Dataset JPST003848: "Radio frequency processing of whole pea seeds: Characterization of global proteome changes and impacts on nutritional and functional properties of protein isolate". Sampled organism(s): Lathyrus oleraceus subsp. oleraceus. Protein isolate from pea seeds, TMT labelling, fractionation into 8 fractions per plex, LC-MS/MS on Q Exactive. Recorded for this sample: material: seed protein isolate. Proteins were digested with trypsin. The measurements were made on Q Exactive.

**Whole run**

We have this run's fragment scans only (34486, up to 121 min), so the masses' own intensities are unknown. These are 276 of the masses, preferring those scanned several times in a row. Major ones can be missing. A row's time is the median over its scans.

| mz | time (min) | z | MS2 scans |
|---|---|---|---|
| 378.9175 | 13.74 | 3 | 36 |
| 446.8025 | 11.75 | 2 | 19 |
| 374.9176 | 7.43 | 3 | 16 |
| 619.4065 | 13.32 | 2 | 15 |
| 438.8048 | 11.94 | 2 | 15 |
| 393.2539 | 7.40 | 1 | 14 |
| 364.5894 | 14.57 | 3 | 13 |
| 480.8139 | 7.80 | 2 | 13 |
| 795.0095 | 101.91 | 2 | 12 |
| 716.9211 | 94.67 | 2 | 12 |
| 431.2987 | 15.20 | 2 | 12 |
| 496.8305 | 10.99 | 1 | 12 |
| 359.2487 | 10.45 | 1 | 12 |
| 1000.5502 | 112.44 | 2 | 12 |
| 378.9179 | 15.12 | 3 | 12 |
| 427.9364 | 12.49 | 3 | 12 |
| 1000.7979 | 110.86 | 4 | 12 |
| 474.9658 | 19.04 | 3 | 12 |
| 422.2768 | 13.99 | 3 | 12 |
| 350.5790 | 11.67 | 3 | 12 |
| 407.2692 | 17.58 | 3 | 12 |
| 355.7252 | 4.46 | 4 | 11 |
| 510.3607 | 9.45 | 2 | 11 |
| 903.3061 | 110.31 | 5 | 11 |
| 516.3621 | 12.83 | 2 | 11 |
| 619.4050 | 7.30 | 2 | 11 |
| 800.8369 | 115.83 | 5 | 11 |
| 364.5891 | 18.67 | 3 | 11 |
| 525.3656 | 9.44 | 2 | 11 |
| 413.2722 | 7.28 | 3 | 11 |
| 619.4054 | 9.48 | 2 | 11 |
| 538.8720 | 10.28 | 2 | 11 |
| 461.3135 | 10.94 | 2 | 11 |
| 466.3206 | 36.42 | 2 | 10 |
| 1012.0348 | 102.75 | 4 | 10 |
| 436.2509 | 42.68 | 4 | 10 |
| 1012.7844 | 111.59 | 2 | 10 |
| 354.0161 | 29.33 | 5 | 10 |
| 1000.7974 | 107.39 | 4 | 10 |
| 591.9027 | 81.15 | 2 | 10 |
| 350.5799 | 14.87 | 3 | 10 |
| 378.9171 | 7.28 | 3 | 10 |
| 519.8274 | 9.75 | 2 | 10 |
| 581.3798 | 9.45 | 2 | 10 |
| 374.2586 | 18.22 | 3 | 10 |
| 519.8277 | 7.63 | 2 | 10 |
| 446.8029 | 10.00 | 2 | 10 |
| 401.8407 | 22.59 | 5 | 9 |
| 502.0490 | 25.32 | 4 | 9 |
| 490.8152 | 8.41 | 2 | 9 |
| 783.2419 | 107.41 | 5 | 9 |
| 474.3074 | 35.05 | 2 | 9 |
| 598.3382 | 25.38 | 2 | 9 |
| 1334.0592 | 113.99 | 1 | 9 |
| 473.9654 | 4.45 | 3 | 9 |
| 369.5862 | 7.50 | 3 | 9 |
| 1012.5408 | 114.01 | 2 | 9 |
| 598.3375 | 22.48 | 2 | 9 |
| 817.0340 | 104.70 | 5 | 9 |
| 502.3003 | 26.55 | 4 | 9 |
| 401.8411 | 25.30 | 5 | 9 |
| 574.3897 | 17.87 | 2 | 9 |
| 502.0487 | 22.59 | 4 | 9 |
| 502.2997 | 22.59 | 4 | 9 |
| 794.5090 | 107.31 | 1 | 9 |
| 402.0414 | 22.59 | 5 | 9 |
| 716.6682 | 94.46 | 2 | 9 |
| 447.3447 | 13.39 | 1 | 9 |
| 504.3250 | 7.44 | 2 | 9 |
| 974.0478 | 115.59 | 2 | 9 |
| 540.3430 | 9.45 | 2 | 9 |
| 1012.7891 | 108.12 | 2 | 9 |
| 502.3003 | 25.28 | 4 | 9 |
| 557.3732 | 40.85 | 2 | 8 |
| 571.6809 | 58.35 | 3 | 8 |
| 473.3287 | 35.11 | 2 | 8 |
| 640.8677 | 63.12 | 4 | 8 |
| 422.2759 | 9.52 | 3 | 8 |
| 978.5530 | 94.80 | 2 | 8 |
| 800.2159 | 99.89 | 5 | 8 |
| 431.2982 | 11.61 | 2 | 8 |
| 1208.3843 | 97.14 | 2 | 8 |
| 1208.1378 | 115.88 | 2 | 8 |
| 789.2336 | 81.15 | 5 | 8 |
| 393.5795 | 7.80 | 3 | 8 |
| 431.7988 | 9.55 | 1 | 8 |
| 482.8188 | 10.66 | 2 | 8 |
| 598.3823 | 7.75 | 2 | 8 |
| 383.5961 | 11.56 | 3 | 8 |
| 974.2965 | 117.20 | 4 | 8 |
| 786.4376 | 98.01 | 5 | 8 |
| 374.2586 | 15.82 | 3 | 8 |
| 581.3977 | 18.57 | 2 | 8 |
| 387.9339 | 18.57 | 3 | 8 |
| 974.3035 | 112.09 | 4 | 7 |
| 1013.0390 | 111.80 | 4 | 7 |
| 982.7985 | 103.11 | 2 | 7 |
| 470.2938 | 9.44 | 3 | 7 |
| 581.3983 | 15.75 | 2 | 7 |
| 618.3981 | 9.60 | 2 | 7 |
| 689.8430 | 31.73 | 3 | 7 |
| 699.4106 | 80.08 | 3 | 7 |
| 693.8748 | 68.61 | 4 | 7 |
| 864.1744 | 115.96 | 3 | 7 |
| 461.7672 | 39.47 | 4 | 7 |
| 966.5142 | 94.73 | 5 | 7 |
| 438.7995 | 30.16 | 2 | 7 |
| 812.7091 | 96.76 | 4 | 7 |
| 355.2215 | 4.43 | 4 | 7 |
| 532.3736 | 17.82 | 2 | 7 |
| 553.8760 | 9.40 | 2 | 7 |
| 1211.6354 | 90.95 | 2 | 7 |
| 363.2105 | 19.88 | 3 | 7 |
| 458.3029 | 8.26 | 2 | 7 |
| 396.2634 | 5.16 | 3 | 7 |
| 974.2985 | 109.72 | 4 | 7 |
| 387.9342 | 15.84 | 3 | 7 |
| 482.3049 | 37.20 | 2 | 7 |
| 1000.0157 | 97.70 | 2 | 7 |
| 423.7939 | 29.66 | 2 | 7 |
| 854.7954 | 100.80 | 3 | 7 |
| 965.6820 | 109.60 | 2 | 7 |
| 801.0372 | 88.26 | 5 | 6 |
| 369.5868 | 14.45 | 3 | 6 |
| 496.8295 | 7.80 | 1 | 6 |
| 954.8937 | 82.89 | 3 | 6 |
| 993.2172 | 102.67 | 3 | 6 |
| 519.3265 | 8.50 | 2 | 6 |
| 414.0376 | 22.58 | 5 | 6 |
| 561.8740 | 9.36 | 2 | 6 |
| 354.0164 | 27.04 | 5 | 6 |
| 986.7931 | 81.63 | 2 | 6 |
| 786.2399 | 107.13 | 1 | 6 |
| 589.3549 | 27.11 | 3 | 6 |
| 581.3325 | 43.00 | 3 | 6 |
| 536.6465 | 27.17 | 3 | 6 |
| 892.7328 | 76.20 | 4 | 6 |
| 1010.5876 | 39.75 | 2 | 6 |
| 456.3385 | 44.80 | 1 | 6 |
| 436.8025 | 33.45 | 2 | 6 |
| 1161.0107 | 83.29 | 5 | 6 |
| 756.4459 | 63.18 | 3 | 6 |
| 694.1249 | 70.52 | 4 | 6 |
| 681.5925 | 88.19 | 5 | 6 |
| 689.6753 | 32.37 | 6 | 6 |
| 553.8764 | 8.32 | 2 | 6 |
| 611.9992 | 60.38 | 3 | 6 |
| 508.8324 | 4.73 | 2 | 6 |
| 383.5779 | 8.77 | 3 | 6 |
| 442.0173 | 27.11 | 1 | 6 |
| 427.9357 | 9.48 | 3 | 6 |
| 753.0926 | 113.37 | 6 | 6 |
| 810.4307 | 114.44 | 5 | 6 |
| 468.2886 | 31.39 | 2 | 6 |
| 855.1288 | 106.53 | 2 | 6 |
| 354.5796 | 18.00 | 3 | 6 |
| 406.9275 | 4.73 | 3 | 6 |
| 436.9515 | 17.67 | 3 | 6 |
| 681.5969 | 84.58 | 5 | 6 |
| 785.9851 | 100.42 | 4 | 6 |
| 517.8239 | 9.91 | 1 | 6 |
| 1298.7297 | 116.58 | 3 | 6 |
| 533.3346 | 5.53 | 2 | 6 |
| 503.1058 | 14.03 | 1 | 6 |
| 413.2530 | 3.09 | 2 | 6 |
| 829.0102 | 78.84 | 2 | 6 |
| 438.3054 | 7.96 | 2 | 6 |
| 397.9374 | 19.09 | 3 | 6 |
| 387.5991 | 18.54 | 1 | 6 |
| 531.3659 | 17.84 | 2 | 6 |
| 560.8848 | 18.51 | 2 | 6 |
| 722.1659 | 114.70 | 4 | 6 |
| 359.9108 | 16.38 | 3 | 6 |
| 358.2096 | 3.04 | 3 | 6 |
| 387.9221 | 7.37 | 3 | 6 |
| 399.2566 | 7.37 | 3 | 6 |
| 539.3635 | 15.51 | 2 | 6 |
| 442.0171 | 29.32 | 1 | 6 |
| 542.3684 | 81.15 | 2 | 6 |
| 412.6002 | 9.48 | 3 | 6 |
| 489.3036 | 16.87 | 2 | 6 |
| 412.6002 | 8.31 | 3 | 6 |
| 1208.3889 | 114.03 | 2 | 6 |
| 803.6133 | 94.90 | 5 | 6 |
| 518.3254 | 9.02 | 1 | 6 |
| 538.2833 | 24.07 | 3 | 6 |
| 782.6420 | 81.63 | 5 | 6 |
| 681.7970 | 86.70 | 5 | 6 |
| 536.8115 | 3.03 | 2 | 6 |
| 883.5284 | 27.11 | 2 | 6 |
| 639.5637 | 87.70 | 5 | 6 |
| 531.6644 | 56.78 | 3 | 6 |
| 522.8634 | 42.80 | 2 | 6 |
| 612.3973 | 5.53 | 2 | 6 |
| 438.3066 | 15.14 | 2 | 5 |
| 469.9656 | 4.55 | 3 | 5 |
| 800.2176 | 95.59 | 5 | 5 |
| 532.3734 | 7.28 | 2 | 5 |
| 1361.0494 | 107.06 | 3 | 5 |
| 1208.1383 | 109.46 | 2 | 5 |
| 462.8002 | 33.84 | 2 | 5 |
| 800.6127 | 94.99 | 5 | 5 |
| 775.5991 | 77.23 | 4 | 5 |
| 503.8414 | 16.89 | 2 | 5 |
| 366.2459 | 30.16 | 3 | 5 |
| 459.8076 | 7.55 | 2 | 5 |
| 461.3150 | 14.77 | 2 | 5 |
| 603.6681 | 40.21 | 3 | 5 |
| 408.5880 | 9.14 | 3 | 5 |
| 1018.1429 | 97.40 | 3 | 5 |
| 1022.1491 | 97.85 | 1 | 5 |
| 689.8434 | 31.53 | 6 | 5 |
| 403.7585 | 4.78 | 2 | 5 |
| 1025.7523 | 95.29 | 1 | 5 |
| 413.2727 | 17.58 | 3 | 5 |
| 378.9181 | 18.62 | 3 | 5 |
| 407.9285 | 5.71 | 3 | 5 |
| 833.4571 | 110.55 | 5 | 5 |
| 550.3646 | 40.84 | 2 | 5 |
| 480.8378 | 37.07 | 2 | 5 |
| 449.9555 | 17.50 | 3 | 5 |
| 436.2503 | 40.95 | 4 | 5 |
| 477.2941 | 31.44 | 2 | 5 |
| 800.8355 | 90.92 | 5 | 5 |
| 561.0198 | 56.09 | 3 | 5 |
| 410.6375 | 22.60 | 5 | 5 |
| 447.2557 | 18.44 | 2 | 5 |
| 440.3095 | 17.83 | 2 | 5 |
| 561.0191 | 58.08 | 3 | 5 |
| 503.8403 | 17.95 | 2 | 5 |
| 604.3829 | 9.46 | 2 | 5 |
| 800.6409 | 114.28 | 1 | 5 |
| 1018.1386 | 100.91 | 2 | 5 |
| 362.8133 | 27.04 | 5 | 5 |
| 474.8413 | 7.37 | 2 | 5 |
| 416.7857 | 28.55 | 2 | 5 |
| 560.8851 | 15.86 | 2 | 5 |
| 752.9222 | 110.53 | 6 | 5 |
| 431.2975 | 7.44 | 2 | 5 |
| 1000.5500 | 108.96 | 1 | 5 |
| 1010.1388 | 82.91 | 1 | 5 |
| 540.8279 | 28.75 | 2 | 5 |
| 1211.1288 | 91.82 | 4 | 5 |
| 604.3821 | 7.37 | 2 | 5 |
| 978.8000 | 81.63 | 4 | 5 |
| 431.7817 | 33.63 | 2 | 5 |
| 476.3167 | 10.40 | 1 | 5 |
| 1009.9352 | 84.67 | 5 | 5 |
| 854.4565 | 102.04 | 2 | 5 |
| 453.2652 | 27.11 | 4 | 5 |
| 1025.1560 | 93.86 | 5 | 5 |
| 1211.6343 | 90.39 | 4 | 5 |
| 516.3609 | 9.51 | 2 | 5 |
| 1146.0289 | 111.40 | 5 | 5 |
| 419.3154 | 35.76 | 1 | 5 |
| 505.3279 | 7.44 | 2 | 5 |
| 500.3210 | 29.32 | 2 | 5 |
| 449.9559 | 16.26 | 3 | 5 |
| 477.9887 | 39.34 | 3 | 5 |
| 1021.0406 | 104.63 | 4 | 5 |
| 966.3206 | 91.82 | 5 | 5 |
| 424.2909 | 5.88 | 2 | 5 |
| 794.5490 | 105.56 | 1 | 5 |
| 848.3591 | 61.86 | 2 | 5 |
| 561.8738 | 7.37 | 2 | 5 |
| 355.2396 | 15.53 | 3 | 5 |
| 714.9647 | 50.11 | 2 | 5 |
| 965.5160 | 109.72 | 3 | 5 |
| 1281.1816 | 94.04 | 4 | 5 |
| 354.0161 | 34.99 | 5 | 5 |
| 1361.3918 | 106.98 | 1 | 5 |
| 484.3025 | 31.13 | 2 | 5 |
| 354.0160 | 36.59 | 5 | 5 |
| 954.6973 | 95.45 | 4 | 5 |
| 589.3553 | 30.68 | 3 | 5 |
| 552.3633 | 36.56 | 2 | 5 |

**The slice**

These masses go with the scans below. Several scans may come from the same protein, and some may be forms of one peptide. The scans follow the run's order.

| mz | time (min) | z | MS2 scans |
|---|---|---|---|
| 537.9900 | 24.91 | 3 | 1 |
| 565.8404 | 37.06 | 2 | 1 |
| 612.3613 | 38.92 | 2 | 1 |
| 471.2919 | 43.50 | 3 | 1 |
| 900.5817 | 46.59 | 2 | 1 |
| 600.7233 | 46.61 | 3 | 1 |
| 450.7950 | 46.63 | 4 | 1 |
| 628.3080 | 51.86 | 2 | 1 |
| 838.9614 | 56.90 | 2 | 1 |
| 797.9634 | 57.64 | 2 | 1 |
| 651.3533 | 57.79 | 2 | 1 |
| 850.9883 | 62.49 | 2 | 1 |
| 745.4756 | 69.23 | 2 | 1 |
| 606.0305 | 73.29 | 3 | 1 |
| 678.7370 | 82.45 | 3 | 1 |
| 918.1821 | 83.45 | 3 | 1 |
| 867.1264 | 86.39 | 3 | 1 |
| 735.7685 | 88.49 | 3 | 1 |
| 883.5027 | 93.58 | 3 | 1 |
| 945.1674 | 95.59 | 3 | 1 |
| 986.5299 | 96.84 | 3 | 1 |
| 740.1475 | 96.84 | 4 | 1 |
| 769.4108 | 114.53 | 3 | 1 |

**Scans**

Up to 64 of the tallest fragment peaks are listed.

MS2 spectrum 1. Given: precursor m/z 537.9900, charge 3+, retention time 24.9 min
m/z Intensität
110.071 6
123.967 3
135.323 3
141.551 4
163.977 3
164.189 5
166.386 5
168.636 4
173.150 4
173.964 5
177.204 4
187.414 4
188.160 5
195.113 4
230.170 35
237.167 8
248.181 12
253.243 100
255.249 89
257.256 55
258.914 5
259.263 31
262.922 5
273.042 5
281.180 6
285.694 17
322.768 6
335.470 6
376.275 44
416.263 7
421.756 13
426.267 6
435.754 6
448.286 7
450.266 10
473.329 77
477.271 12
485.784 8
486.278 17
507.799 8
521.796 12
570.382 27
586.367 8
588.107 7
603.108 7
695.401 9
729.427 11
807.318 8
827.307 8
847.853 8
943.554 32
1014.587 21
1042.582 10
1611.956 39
Assigned peaks:
230.170 tag ion
237.167 y2 2+
285.694 y3 2+
376.275 y1
426.267 b2-NH3
435.754 b7 2+
473.329 y2
477.271 b8-H2O 2+
486.278 b8 2+
521.796 b9 2+
570.382 y3
695.401 b5-NH3
1014.587 a9
1042.582 b9
1611.956 precursor
Candidate peptides: {"(tmt)-GRPTASATAPPK(tmt)": "leaning, 65%", "none of these": "doubtful, 35%"}

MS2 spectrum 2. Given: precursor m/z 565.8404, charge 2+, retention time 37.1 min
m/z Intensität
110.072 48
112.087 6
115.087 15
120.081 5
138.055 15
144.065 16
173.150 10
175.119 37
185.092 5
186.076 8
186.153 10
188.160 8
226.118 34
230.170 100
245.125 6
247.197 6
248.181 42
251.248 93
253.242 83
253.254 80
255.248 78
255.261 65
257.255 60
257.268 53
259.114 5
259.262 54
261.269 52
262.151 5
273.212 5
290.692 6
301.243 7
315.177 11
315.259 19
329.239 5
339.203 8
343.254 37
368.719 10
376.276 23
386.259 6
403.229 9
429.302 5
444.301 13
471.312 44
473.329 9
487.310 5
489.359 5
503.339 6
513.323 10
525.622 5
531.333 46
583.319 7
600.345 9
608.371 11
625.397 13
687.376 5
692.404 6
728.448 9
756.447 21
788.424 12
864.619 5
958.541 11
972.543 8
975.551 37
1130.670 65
Assigned peaks:
112.087 imm(R-NH3)
175.119 y1
230.170 tag ion
245.125 y2-NH3
262.151 y2
315.259 a1
343.254 b1
444.301 b2
503.339 a3
513.323 b3-H2O
531.333 b3
583.319 y5-NH3
600.345 y5
687.376 y6
728.448 a5
756.447 b5
788.424 y7
1130.670 precursor
Candidate peptides: {"(tmt)-LTSPQLSR": "confident, 99%"}

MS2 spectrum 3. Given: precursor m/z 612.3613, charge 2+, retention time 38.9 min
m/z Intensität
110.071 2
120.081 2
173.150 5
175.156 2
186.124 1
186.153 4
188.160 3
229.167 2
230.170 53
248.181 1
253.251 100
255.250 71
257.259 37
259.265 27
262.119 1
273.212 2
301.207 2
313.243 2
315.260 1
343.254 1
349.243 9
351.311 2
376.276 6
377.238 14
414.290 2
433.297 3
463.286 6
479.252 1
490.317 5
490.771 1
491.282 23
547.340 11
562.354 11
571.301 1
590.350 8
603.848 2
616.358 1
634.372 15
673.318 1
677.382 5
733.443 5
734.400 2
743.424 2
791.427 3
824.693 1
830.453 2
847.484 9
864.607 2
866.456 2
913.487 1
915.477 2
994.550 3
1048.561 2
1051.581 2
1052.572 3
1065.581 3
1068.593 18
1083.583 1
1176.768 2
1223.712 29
Assigned peaks:
120.081 imm(F)
230.170 tag ion
349.243 a1
376.276 y1
377.238 b1
433.297 y2
463.286 a2
490.317 y3
491.282 b2
547.340 y4
562.354 a3
590.350 b3
603.848 precursor-NH3 2+
616.358 y5-H2O
634.372 y5
677.382 b4
733.443 y6
734.400 b5
791.427 b6
830.453 y7-NH3
847.484 y7
1223.712 precursor
Candidate peptides: {"(tmt)-FNVSGGGK(tmt)": "confident, 99%"}

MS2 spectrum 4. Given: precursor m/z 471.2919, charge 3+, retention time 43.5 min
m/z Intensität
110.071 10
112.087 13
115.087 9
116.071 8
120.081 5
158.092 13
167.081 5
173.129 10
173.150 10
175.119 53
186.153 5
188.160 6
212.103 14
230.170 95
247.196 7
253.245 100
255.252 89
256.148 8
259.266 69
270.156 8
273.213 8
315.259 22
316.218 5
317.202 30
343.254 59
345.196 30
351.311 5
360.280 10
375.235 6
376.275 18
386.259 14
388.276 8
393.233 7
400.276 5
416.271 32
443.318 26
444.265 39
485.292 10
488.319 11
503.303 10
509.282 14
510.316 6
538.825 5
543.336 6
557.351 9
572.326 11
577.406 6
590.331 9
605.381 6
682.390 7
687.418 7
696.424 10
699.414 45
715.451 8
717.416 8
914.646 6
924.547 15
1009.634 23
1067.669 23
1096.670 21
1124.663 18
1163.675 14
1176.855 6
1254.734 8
Assigned peaks:
112.087 imm(R-NH3)
158.092 y1-NH3
175.119 y1
230.170 tag ion
317.202 a1
345.196 b1
375.235 y3
416.271 a2
444.265 b2
488.319 y4
510.316 b7-H2O 2+
557.351 b3
682.390 y6-NH3
696.424 b4-NH3
699.414 y6
924.547 b6
1067.669 y9
1096.670 a8
1124.663 b8
Candidate peptides: {"(tmt)-DVIRPNLSIR": "confident, 99%"}

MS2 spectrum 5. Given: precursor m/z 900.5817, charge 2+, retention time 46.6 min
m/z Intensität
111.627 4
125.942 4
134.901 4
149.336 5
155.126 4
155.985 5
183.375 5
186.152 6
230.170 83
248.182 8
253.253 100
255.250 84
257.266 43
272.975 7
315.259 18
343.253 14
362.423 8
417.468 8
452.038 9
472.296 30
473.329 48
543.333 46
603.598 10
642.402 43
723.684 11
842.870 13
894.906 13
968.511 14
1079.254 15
Assigned peaks:
230.170 tag ion
315.259 a1
343.253 b1
472.296 b2
473.329 y2
543.333 b3
642.402 b4
Candidate peptides: {"(tmt)-IEAVVQTK(tmt)PK(tmt)": "confident, 99%"}

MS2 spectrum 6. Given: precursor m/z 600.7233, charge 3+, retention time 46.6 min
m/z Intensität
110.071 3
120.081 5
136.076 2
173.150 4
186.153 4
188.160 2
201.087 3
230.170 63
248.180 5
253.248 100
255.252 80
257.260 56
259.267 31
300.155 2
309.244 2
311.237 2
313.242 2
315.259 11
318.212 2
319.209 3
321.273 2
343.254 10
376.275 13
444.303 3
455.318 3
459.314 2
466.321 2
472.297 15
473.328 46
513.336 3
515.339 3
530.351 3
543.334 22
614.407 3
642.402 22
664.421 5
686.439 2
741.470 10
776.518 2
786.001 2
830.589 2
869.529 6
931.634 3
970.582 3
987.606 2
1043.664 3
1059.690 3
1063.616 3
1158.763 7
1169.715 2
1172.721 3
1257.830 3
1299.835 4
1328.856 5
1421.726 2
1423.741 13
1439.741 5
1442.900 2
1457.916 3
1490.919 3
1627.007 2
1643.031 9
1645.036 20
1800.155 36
Same neutral mass as scan 5, at another charge and at about the same time. Recurring here: that scan's b1, b2, b3, b4 and y2.
Assigned peaks:
230.170 tag ion
300.155 internal EAV
315.259 a1
343.254 b1
376.275 y1
444.303 a2
455.318 y2-H2O
466.321 y4 2+
472.297 b2
473.328 y2
515.339 a3
530.351 y5 2+
543.334 b3
614.407 a4
642.402 b4
664.421 b8 2+
686.439 internal VQTK(tmt)
741.470 b5
830.589 y3
869.529 b6
931.634 y4
970.582 b7
1059.690 y5
1158.763 y6
1257.830 y7
1328.856 y8
1457.916 y9
1800.155 precursor
Candidate peptides: {"(tmt)-IEAVVQTK(tmt)PK(tmt)": "confident, 99%"}

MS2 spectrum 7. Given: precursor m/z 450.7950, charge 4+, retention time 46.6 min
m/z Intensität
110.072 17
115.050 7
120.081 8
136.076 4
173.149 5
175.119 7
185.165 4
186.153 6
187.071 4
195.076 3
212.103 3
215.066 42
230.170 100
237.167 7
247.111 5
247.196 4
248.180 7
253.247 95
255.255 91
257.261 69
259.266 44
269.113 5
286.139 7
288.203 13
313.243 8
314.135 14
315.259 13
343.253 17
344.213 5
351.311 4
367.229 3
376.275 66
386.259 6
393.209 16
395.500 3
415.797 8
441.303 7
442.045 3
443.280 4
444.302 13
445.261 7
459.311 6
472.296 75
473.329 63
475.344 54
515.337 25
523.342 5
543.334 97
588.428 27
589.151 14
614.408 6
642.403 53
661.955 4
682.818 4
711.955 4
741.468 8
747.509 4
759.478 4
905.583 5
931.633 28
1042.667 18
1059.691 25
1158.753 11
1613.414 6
Same neutral mass as scan 5, in a different charge state and at about the same time. Recurring here: that scan's b1, b2, b3, b4 and y2.
Assigned peaks:
230.170 tag ion
237.167 y2 2+
315.259 a1
343.253 b1
376.275 y1
415.797 y3 2+
441.303 internal TK(tmt)-H2O
444.302 a2
459.311 internal TK(tmt)
472.296 b2
473.329 y2
515.337 a3
543.334 b3
614.408 a4
642.403 b4
741.468 b5
931.633 y4
1042.667 y5-NH3
1059.691 y5
1158.753 y6
Candidate peptides: {"(tmt)-IEAVVQTK(tmt)PK(tmt)": "confident, 99%"}

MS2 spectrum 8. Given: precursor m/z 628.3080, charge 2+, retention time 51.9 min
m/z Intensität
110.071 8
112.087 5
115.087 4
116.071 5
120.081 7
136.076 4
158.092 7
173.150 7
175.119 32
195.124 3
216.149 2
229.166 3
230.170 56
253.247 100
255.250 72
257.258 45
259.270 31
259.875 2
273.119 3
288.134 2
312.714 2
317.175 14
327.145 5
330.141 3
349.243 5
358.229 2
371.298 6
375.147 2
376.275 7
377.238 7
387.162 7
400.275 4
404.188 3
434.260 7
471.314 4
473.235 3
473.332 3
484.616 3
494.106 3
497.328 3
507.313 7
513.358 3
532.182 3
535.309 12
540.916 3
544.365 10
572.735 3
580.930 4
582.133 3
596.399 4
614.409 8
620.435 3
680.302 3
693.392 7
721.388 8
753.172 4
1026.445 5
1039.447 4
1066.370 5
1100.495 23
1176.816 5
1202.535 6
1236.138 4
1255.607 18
Assigned peaks:
112.087 imm(R-NH3)
120.081 imm(F)
158.092 y1-NH3
175.119 y1
230.170 tag ion
273.119 y2-NH3
330.141 y3-NH3
349.243 a1
377.238 b1
387.162 y4-NH3
404.188 y4
434.260 b2
507.313 a3
535.309 b3
693.392 a4
721.388 b4
1255.607 precursor
Candidate peptides: {"(tmt)-FGTWMGGDR": "fairly confident, 85%", "none of these": "doubtful, 15%"}

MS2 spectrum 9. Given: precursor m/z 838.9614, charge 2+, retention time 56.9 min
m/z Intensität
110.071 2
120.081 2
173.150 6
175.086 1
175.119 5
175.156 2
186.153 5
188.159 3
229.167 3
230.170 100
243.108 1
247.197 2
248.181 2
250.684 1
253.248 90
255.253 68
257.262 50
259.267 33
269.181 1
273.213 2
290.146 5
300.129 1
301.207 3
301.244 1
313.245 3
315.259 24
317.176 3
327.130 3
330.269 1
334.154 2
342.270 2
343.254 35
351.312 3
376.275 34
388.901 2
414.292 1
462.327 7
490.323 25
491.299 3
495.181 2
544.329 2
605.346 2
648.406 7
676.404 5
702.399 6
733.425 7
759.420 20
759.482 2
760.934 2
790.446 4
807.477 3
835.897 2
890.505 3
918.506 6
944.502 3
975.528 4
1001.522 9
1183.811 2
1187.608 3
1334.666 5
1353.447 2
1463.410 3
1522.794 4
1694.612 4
Assigned peaks:
120.081 imm(F)
230.170 tag ion
243.108 internal GGQ
300.129 internal GGQG
315.259 a1
327.130 internal PND
343.254 b1
376.275 y1
462.327 a2
490.323 b2
491.299 y2
605.346 y3
648.406 a3
676.404 b3
702.399 y4
733.425 b4
759.420 y5
790.446 b5
890.505 a6
918.506 b6
944.502 y7
975.528 b7
1001.522 y8
1187.608 y9
1334.666 y10
Candidate peptides: {"(tmt)-IFWGGQGPNDK(tmt)": "confident, 99%"}

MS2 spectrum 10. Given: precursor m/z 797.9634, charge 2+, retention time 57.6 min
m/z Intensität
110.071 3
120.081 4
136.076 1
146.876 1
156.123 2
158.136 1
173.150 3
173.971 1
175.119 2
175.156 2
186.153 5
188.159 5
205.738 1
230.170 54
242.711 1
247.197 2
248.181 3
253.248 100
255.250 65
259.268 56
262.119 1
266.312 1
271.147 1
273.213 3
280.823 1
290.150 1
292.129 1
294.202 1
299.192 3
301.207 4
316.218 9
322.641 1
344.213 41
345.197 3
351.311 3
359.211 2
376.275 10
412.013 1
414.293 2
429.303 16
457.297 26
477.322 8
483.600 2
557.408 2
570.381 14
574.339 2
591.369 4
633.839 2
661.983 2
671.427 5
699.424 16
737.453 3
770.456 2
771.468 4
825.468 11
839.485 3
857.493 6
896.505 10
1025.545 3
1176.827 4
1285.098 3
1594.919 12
Assigned peaks:
120.081 imm(F)
230.170 tag ion
316.218 a1
344.213 b1
376.275 y1
429.303 a2
457.297 b2
477.322 y2
570.381 b3
574.339 y3-NH3
591.369 y3
671.427 a4
699.424 b4
770.456 b5
825.468 y5
839.485 b6-H2O
857.493 b6
896.505 y6
1025.545 y7
1594.919 precursor
Candidate peptides: {"(tmt)-NILEASFNTK(tmt)": "leaning, 75%", "none of these": "doubtful, 25%"}

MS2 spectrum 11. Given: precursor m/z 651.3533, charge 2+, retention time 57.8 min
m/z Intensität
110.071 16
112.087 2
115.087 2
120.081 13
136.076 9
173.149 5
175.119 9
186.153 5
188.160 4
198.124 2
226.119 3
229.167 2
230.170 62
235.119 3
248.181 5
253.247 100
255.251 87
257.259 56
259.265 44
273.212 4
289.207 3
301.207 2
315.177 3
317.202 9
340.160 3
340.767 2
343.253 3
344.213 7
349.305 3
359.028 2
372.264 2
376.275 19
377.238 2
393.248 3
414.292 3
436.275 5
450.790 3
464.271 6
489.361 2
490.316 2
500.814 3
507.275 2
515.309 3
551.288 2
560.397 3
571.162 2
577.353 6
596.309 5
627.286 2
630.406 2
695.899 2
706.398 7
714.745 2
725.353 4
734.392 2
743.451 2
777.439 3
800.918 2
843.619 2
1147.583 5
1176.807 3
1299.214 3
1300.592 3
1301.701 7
Assigned peaks:
120.081 imm(F)
230.170 tag ion
289.207 a1
317.202 b1
376.275 y1
436.275 a2
464.271 b2
577.353 b3
596.309 y3
706.398 b4
725.353 y4
777.439 b5
1301.701 precursor
Candidate peptides: {"[+229.1629]-SFIEAC[+45.9877]K[+229.1629]": "fairly confident, 90%"}

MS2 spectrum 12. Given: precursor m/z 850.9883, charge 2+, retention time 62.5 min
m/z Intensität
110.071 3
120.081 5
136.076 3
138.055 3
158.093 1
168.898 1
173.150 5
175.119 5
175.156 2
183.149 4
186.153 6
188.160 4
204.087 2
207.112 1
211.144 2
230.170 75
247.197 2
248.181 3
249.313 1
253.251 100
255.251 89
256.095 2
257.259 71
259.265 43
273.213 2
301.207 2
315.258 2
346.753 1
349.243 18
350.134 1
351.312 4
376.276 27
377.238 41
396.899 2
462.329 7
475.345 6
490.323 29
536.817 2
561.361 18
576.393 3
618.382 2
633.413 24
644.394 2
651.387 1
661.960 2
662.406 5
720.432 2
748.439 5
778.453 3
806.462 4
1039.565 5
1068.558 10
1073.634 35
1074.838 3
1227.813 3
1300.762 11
Assigned peaks:
120.081 imm(F)
230.170 tag ion
349.243 a1
350.134 internal SFD
376.276 y1
377.238 b1
462.329 a2
475.345 y2
490.323 b2
561.361 b3
576.393 y3
633.413 y4
644.394 b4-H2O
662.406 b4
748.439 y5
806.462 b6
1039.565 y8
1068.558 b8
Candidate peptides: {"(tmt)-FLATGSFDGTVK(tmt)": "confident, 99%"}

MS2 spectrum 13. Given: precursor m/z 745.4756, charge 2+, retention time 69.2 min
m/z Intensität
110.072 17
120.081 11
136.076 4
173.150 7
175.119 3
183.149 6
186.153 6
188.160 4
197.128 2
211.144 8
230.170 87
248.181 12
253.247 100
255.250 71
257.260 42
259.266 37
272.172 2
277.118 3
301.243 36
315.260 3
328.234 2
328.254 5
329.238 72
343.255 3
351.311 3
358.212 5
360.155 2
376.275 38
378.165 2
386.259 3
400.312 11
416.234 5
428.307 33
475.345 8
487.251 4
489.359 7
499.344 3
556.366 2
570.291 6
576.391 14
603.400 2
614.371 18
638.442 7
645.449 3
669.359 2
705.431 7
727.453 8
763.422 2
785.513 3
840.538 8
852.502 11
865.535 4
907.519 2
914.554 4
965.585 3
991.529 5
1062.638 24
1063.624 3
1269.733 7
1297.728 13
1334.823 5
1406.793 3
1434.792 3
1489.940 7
Assigned peaks:
120.081 imm(F)
230.170 tag ion
301.243 a1
329.238 b1
358.212 internal PLF
360.155 internal FET-H2O
376.275 y1
378.165 internal FET
400.312 a2
428.307 b2
475.345 y2
487.251 internal PLFE
576.391 y3
638.442 b4
705.431 y4
785.513 b5
852.502 y5
914.554 b6
965.585 y6
1062.638 y7
1489.940 precursor
Candidate peptides: {"(tmt)-VVPLFETVK(tmt)": "confident, 99%"}

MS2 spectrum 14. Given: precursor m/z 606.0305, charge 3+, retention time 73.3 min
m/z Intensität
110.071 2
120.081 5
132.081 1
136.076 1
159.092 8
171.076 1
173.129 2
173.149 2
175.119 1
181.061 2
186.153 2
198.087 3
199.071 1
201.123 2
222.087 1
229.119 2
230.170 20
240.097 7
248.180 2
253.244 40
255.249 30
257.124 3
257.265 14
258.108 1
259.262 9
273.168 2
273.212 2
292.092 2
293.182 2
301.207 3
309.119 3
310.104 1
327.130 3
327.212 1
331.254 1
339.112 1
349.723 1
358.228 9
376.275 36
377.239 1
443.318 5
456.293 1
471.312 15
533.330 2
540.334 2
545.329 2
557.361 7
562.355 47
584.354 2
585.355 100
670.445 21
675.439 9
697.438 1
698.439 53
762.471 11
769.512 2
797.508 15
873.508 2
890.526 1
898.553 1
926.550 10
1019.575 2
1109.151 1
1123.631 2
Assigned peaks:
159.092 imm(W)
173.129 internal SL-CO
201.123 internal SL
229.119 internal VE
230.170 tag ion
240.097 internal EQ-H2O
258.108 internal EQ
273.168 y2-NH3 2+
273.212 a1
301.207 b1
358.228 b2
376.275 y1
443.318 a3
471.312 b3
545.329 y2-NH3
557.361 a4
562.355 y2
585.355 b4
670.445 a5
675.439 y3
698.439 b5
762.471 y4
769.512 a6
797.508 b6
873.508 y5-NH3
890.526 y5
898.553 a7
926.550 b7
1019.575 y6
1123.631 b9-H2O
Candidate peptides: {"(tmt)-AGLNIVEQSLWK(tmt)": "confident, 99%"}

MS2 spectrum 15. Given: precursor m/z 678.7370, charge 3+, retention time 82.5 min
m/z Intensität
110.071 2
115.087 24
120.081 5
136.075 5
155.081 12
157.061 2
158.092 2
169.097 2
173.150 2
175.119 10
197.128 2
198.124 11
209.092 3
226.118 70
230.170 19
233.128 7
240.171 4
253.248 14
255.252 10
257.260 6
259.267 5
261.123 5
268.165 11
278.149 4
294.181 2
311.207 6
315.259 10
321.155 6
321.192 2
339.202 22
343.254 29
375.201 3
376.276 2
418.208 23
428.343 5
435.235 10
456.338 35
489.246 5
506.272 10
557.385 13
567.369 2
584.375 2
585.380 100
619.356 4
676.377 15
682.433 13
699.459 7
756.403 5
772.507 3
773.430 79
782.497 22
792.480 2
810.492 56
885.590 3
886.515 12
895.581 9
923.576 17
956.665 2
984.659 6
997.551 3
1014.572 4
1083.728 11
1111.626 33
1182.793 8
Assigned peaks:
136.075 imm(Y)
155.081 internal PG
158.092 y1-NH3
169.097 internal AP
175.119 y1
198.124 internal PQ-CO
226.118 internal PQ
230.170 tag ion
233.128 internal PY-CO
261.123 internal PY
268.165 internal LPG
315.259 a1
321.155 y2-NH3
339.202 internal PQL
343.254 b1
418.208 y3-NH3
428.343 a2
435.235 y3
456.338 b2
489.246 y4-NH3
506.272 y4
557.385 a3
567.369 b3-H2O
585.380 b3
619.356 y5
676.377 y6
682.433 b4
756.403 y7-NH3
773.430 y7
782.497 a5
792.480 b5-H2O
810.492 b5
886.515 y8
895.581 a6
923.576 b6
997.551 y9-NH3
1014.572 y9
1111.626 y10
Candidate peptides: {"(tmt)-LLEPQLPQLPGIAPYR": "confident, 99%"}

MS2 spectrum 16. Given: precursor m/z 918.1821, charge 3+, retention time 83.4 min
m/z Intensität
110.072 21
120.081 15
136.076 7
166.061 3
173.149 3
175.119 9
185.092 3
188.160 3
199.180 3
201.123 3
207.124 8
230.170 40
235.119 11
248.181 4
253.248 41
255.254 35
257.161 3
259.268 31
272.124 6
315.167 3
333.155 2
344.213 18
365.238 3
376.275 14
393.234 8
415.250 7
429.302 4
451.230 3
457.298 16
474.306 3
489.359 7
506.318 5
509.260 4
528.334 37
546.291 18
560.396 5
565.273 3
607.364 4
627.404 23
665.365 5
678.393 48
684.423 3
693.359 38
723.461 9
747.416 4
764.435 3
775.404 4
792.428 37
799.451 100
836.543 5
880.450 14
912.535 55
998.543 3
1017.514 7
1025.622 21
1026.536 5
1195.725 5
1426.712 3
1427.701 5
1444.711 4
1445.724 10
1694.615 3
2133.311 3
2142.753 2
Assigned peaks:
110.072 imm(H)
120.081 imm(F)
175.119 y1
185.092 internal PS
201.123 internal SL
230.170 tag ion
257.161 y2-NH3
272.124 internal VGD
344.213 b1
429.302 a2
457.298 b2
474.306 y4
509.260 y9 2+
528.334 b3
565.273 internal PSSGVH
627.404 b4
678.393 y6
684.423 b5
775.404 y7-H2O
799.451 b6
880.450 y8
912.535 b7
1017.514 y9
1025.622 b8
1026.536 y20-NH3 2+
1195.725 b10
1426.712 y14-H2O
1427.701 y14-NH3
1444.711 y14
Candidate peptides: {"(tmt)-NIAVGDIIIGLPSSGVHSN(deam)GFSLVR": "fairly confident, 95%"}

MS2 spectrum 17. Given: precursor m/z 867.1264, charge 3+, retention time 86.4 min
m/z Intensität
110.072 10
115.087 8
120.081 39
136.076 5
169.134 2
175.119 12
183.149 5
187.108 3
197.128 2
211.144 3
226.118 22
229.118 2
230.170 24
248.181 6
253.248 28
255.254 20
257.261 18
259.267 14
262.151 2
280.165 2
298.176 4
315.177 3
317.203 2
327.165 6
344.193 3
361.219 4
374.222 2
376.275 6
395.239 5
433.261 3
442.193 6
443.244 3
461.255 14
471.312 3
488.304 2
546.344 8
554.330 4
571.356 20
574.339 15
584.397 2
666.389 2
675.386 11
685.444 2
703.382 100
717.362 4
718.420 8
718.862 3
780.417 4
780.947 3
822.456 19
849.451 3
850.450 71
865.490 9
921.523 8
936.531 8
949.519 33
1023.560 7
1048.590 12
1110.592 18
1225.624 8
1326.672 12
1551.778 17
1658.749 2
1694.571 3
Assigned peaks:
120.081 imm(F)
169.134 internal VP-CO
175.119 y1
183.149 internal PI-CO
187.108 internal SV
197.128 internal VP
211.144 internal PI
226.118 internal PQ
230.170 tag ion
280.165 internal PIS-H2O
298.176 internal PIS
317.203 b1
327.165 internal PQT
344.193 y3-NH3
361.219 y3
374.222 b2
433.261 a3
442.193 internal PQTD
443.244 b3-H2O
461.255 b3
546.344 a4
554.330 y5-NH3
571.356 y5
574.339 b4
675.386 a5
703.382 b5
718.420 y6
718.862 y13-H2O 2+
822.456 a6
850.450 b6
865.490 y7
921.523 a7
936.531 y8
949.519 b7
1023.560 y9
1048.590 b8
1110.592 y10
1225.624 y11
1326.672 y12
1551.778 y14
Candidate peptides: {"(tmt)-SGSLEFVVPQTDSSAFFPISVR": "confident, 99%"}

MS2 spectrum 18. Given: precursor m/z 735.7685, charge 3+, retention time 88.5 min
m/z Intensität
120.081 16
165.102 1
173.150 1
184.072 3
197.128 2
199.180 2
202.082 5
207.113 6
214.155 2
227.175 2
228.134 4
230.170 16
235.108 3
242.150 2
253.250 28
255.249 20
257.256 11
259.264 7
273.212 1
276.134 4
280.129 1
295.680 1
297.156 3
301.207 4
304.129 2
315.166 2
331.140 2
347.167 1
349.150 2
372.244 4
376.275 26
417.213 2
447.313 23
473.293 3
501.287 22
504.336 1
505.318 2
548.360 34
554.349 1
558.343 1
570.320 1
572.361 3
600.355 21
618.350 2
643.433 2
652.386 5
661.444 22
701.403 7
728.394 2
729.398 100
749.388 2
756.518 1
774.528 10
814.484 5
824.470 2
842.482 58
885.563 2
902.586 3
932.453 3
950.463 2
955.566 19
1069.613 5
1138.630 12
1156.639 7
Assigned peaks:
120.081 imm(F)
184.072 internal NS-H2O
199.180 internal IL-CO
202.082 internal NS
207.113 internal SF-CO
214.155 internal QL-CO
227.175 internal IL
228.134 internal LN
230.170 tag ion
235.108 internal SF
242.150 internal QL
273.212 a1
276.134 internal FQ
297.156 internal LNS-H2O
301.207 b1
315.166 internal LNS
331.140 internal NSF-H2O
349.150 internal NSF
372.244 b2
376.275 y1
447.313 y2
473.293 a3
501.287 b3
548.360 y3
572.361 a4
600.355 b4
643.433 y4-H2O
661.444 y4
701.403 a5
729.398 b5
756.518 y5-H2O
774.528 y5
814.484 a6
824.470 b6-H2O
842.482 b6
885.563 y6-NH3
902.586 y6
955.566 b7
1069.613 b8
1138.630 b9-H2O
1156.639 b9
Candidate peptides: {"(tmt)-AAEVEILNSFQLLTAK(tmt)": "confident, 99%"}

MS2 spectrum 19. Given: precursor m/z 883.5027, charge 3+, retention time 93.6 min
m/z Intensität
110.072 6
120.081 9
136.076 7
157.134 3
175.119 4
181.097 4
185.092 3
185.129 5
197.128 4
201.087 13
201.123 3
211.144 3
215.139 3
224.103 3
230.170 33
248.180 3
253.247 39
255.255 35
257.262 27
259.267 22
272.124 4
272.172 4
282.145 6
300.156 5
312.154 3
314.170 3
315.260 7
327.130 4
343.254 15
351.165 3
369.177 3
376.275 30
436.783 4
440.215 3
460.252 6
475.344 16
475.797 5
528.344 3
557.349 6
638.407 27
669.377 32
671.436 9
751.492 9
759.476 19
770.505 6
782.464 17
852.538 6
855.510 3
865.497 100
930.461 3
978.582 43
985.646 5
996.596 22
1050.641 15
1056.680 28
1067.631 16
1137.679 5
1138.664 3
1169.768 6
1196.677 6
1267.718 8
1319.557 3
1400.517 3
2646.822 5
Assigned peaks:
136.076 imm(Y)
157.134 internal IA-CO
185.092 internal SP
185.129 internal IA
197.128 internal IT-H2O
201.087 internal AE
215.139 internal IT
230.170 tag ion
272.124 internal AEA
282.145 internal PTT-H2O
300.156 internal PTT
314.170 internal IAE
315.260 a1
327.130 internal PGGD
343.254 b1
376.275 y1
440.215 internal PGGDI
475.344 y2
638.407 y3
669.377 b5
751.492 y4
782.464 b6
852.538 y5
865.497 b7-H2O
978.582 b8-H2O
996.596 b8
1050.641 y7
1067.631 b9
1137.679 y8
1196.677 b10
1267.718 b11
Candidate peptides: {"(tmt)-LPGGDITIAEALMSPTTIYVK(tmt)": "confident, 99%"}

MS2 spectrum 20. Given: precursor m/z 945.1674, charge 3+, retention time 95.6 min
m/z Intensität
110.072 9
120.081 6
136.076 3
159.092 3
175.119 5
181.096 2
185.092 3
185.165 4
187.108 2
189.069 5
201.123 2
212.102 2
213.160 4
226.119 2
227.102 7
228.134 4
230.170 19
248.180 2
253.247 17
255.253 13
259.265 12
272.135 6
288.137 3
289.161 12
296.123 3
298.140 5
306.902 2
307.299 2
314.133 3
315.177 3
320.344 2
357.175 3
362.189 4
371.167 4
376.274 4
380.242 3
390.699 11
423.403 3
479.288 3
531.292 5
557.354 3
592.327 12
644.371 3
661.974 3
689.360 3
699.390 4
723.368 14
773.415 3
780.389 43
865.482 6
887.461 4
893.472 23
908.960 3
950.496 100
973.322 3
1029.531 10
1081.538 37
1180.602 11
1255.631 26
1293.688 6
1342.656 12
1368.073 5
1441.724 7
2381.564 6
Assigned peaks:
120.081 imm(F)
175.119 y1
185.092 internal SP
185.165 internal VL-CO
187.108 internal VS
189.069 internal MG
213.160 internal VL
227.102 internal PE
228.134 internal GIG
230.170 tag ion
272.135 y2-NH3
288.137 internal GMV
289.161 y2
296.123 internal SPE-H2O
298.140 internal PEA
314.133 internal SPE
357.175 internal NEI
531.292 y4
592.327 b3
644.371 y5
723.368 b4
773.415 y6
780.389 b5
865.482 a6
887.461 y7
893.472 b6
950.496 b7
1029.531 y9
1081.538 b8
1180.602 b9
1255.631 y11
1293.688 b10
1342.656 y12
1441.724 y13
Candidate peptides: {"(tmt)-TFNMGIGMVLVVSPEAANEILENR": "confident, 99%"}

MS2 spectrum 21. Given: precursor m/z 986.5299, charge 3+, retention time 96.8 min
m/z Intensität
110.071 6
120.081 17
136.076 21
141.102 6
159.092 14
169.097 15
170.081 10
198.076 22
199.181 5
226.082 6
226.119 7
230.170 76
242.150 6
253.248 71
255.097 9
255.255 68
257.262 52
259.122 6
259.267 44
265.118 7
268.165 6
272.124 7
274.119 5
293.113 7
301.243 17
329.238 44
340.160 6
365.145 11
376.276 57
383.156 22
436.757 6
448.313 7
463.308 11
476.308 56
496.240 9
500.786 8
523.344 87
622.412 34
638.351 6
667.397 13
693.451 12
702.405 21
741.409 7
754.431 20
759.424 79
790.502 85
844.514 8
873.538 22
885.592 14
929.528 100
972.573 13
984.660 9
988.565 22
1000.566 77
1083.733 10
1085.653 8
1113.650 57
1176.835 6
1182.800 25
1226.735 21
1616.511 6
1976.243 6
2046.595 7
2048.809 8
Assigned peaks:
120.081 imm(F)
136.076 imm(Y)
141.102 internal PA-CO
159.092 imm(W)
169.097 internal PA
230.170 tag ion
242.150 internal LGA
265.118 internal YE-CO
268.165 internal PAV
274.119 internal SW
293.113 internal YE
301.243 a1
329.238 b1
376.276 y1
448.313 a2
476.308 b2
523.344 y2
622.412 y3
693.451 y4
702.405 b4
741.409 b5-H2O
759.424 b5
790.502 y5
873.538 y6-CH4SO
929.528 b7
972.573 a8
988.565 y7-CH4SO
1000.566 b8
1085.653 a9
1113.650 b9
1226.735 b10
Candidate peptides: {"(tmt)-VFPEGLGALIYENSWDM(ox)PAVFK(tmt)": "fairly confident, 90%"}

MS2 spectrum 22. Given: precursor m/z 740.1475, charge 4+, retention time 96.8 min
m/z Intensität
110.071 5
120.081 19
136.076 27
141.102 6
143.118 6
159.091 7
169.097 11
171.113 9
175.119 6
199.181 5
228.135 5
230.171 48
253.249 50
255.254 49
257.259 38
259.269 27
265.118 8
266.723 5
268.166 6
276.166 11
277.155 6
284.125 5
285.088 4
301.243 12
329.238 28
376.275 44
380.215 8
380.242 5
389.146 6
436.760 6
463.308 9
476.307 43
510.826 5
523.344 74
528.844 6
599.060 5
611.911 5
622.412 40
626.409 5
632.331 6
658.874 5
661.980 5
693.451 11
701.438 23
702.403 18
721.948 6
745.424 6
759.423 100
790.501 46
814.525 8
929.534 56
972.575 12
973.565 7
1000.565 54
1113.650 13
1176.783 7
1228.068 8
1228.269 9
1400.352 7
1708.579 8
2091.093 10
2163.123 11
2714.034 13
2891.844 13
Same neutral mass as scan 21, in a different charge state and at about the same time. The peaks in common include scan 21's b7, b8, b9, y1, y2, y3, y4 and y5.
Assigned peaks:
120.081 imm(F)
136.076 imm(Y)
141.102 internal PA-CO
143.118 internal GL-CO
159.091 imm(W)
169.097 internal PA
171.113 internal GL
228.135 internal GLG
230.171 tag ion
268.166 internal PAV
277.155 internal IY
284.125 internal PEG
301.243 a1
329.238 b1
376.275 y1
389.146 internal SWD
476.307 b2
523.344 y2
622.412 y3
693.451 y4
702.403 b4
759.423 b5
790.501 y5
929.534 b7
972.575 a8
1000.565 b8
1113.650 b9
Candidate peptides: {"(tmt)-VFPEGLGALIYENSWDM(ox)PAVFK(tmt)": "confident, 99%"}

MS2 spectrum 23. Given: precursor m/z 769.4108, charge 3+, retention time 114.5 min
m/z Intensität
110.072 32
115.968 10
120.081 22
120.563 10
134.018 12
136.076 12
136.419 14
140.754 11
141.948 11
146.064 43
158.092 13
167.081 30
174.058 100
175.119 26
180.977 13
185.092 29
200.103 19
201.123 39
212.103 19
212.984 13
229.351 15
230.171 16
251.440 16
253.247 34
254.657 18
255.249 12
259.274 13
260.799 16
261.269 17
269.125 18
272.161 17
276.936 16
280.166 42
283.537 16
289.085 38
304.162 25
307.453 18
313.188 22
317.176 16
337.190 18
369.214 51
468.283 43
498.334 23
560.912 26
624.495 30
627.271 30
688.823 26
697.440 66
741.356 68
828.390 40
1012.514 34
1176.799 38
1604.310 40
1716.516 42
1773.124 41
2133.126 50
Assigned peaks:
146.064 a1
158.092 y1-NH3
174.058 b1
175.119 y1
272.161 internal SLA
289.085 b2
304.162 y2
313.188 internal LQA
369.214 internal PSLA
468.283 internal PSLAV
627.271 y5-NH3
741.356 y6
828.390 y7
1012.514 y9
Candidate peptides: {"(ac)-MDLPSLAVILQAALSPNPEER": "fairly confident, 90%"}

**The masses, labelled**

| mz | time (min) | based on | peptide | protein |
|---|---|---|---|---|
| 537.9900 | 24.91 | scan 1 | (tmt)-GRPTASATAPPK(tmt) (uncertain) | Coatomer subunit delta (A0A9D5ABA7), if the peptide is right |
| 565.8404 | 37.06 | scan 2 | (tmt)-LTSPQLSR | phosphomevalonate kinase (A0A9D4WS06) |
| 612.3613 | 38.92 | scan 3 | (tmt)-FNVSGGGK(tmt) | Obg-like ATPase 1 (A0A9D5BN33) |
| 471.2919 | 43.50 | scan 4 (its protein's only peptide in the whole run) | (tmt)-DVIRPNLSIR | Protein LIKE COV 2 (A0A9D4WNW1) (rests on one peptide) |
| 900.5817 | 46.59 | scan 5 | (tmt)-IEAVVQTK(tmt)PK(tmt) | Probable voltage-gated potassium channel subunit beta (A0A9D4W4P0) |
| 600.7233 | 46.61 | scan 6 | (tmt)-IEAVVQTK(tmt)PK(tmt) | Probable voltage-gated potassium channel subunit beta (A0A9D4W4P0) |
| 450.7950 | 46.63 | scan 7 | (tmt)-IEAVVQTK(tmt)PK(tmt) | Probable voltage-gated potassium channel subunit beta (A0A9D4W4P0) |
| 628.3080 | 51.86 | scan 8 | (tmt)-FGTWMGGDR | phosphoenolpyruvate carboxylase (A0A9D4WDV9) |
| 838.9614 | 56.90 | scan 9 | (tmt)-IFWGGQGPNDK(tmt) | Probable voltage-gated potassium channel subunit beta (A0A9D4W4P0) |
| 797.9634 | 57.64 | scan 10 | (tmt)-NILEASFNTK(tmt) (uncertain) | - |
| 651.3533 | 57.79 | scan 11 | [+229.1629]-SFIEAC[+45.9877]K[+229.1629] | Secondary alcohol dehydrogenase (SADH2) (A0A9D5B2S5) |
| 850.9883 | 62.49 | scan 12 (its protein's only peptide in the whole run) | (tmt)-FLATGSFDGTVK(tmt) | Angio-associated migratory cell protein (A0A9D5A5C9) (rests on one peptide) |
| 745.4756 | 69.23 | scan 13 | (tmt)-VVPLFETVK(tmt) | phosphoenolpyruvate carboxylase (A0A9D4WDV9) |
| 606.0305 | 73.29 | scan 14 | (tmt)-AGLNIVEQSLWK(tmt) | phosphoenolpyruvate carboxylase (A0A9D4WDV9) |
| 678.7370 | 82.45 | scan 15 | (tmt)-LLEPQLPQLPGIAPYR | phosphoenolpyruvate carboxylase (A0A9D4WDV9) |
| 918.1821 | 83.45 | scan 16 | (tmt)-NIAVGDIIIGLPSSGVHSN(deam)GFSLVR | phosphoribosylformylglycinamidine cyclo-ligase (A0A9D4VI99) |
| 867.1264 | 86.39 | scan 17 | (tmt)-SGSLEFVVPQTDSSAFFPISVR | a variant or close relative of Coatomer subunit delta (A0A9D5ABA7) |
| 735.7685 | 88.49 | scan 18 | (tmt)-AAEVEILNSFQLLTAK(tmt) | Obg-like ATPase 1 (A0A9D5BN33) |
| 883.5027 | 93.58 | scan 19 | (tmt)-LPGGDITIAEALMSPTTIYVK(tmt) | phosphoribosylformylglycinamidine cyclo-ligase (A0A9D4VI99) |
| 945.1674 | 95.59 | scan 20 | (tmt)-TFNMGIGMVLVVSPEAANEILENR | phosphoribosylformylglycinamidine cyclo-ligase (A0A9D4VI99) |
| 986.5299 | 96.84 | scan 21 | (tmt)-VFPEGLGALIYENSWDM(ox)PAVFK(tmt) | phosphoribosylformylglycinamidine cyclo-ligase (A0A9D4VI99) |
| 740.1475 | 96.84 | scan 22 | (tmt)-VFPEGLGALIYENSWDM(ox)PAVFK(tmt) | phosphoribosylformylglycinamidine cyclo-ligase (A0A9D4VI99) |
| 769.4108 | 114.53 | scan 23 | (ac)-MDLPSLAVILQAALSPNPEER | Secondary alcohol dehydrogenase (SADH2) (A0A9D5B2S5) |

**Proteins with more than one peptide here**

- Scans 3 and 18: 2 peptides of Obg-like ATPase 1 (KIW84_014590, A0A9D5BN33). These scans cover residues 208-223 and 386-393 of its 394 residues.
- Scans 5, 6, 7 and 9: 2 peptides of Probable voltage-gated potassium channel subunit beta (KIW84_061311, A0A9D4W4P0). These scans cover residues 83-93 and 313-322 of its 328 residues.
- Scans 8, 13, 14 and 15: 4 peptides of phosphoenolpyruvate carboxylase (KIW84_064879, A0A9D4WDV9). These scans cover residues 220-231, 261-269, 443-458 and 658-666 of its 1040 residues.
- Scans 11 and 23: 2 peptides of Secondary alcohol dehydrogenase (SADH2) (KIW84_035731, A0A9D5B2S5). These scans cover residues 1-21 and 527-533 of its 1034 residues.
- Scans 16, 19, 20, 21 and 22: 4 peptides of phosphoribosylformylglycinamidine cyclo-ligase (KIW84_071247, A0A9D4VI99). These scans cover residues 224-248, 262-282, 311-332 and 348-371 of its 392 residues.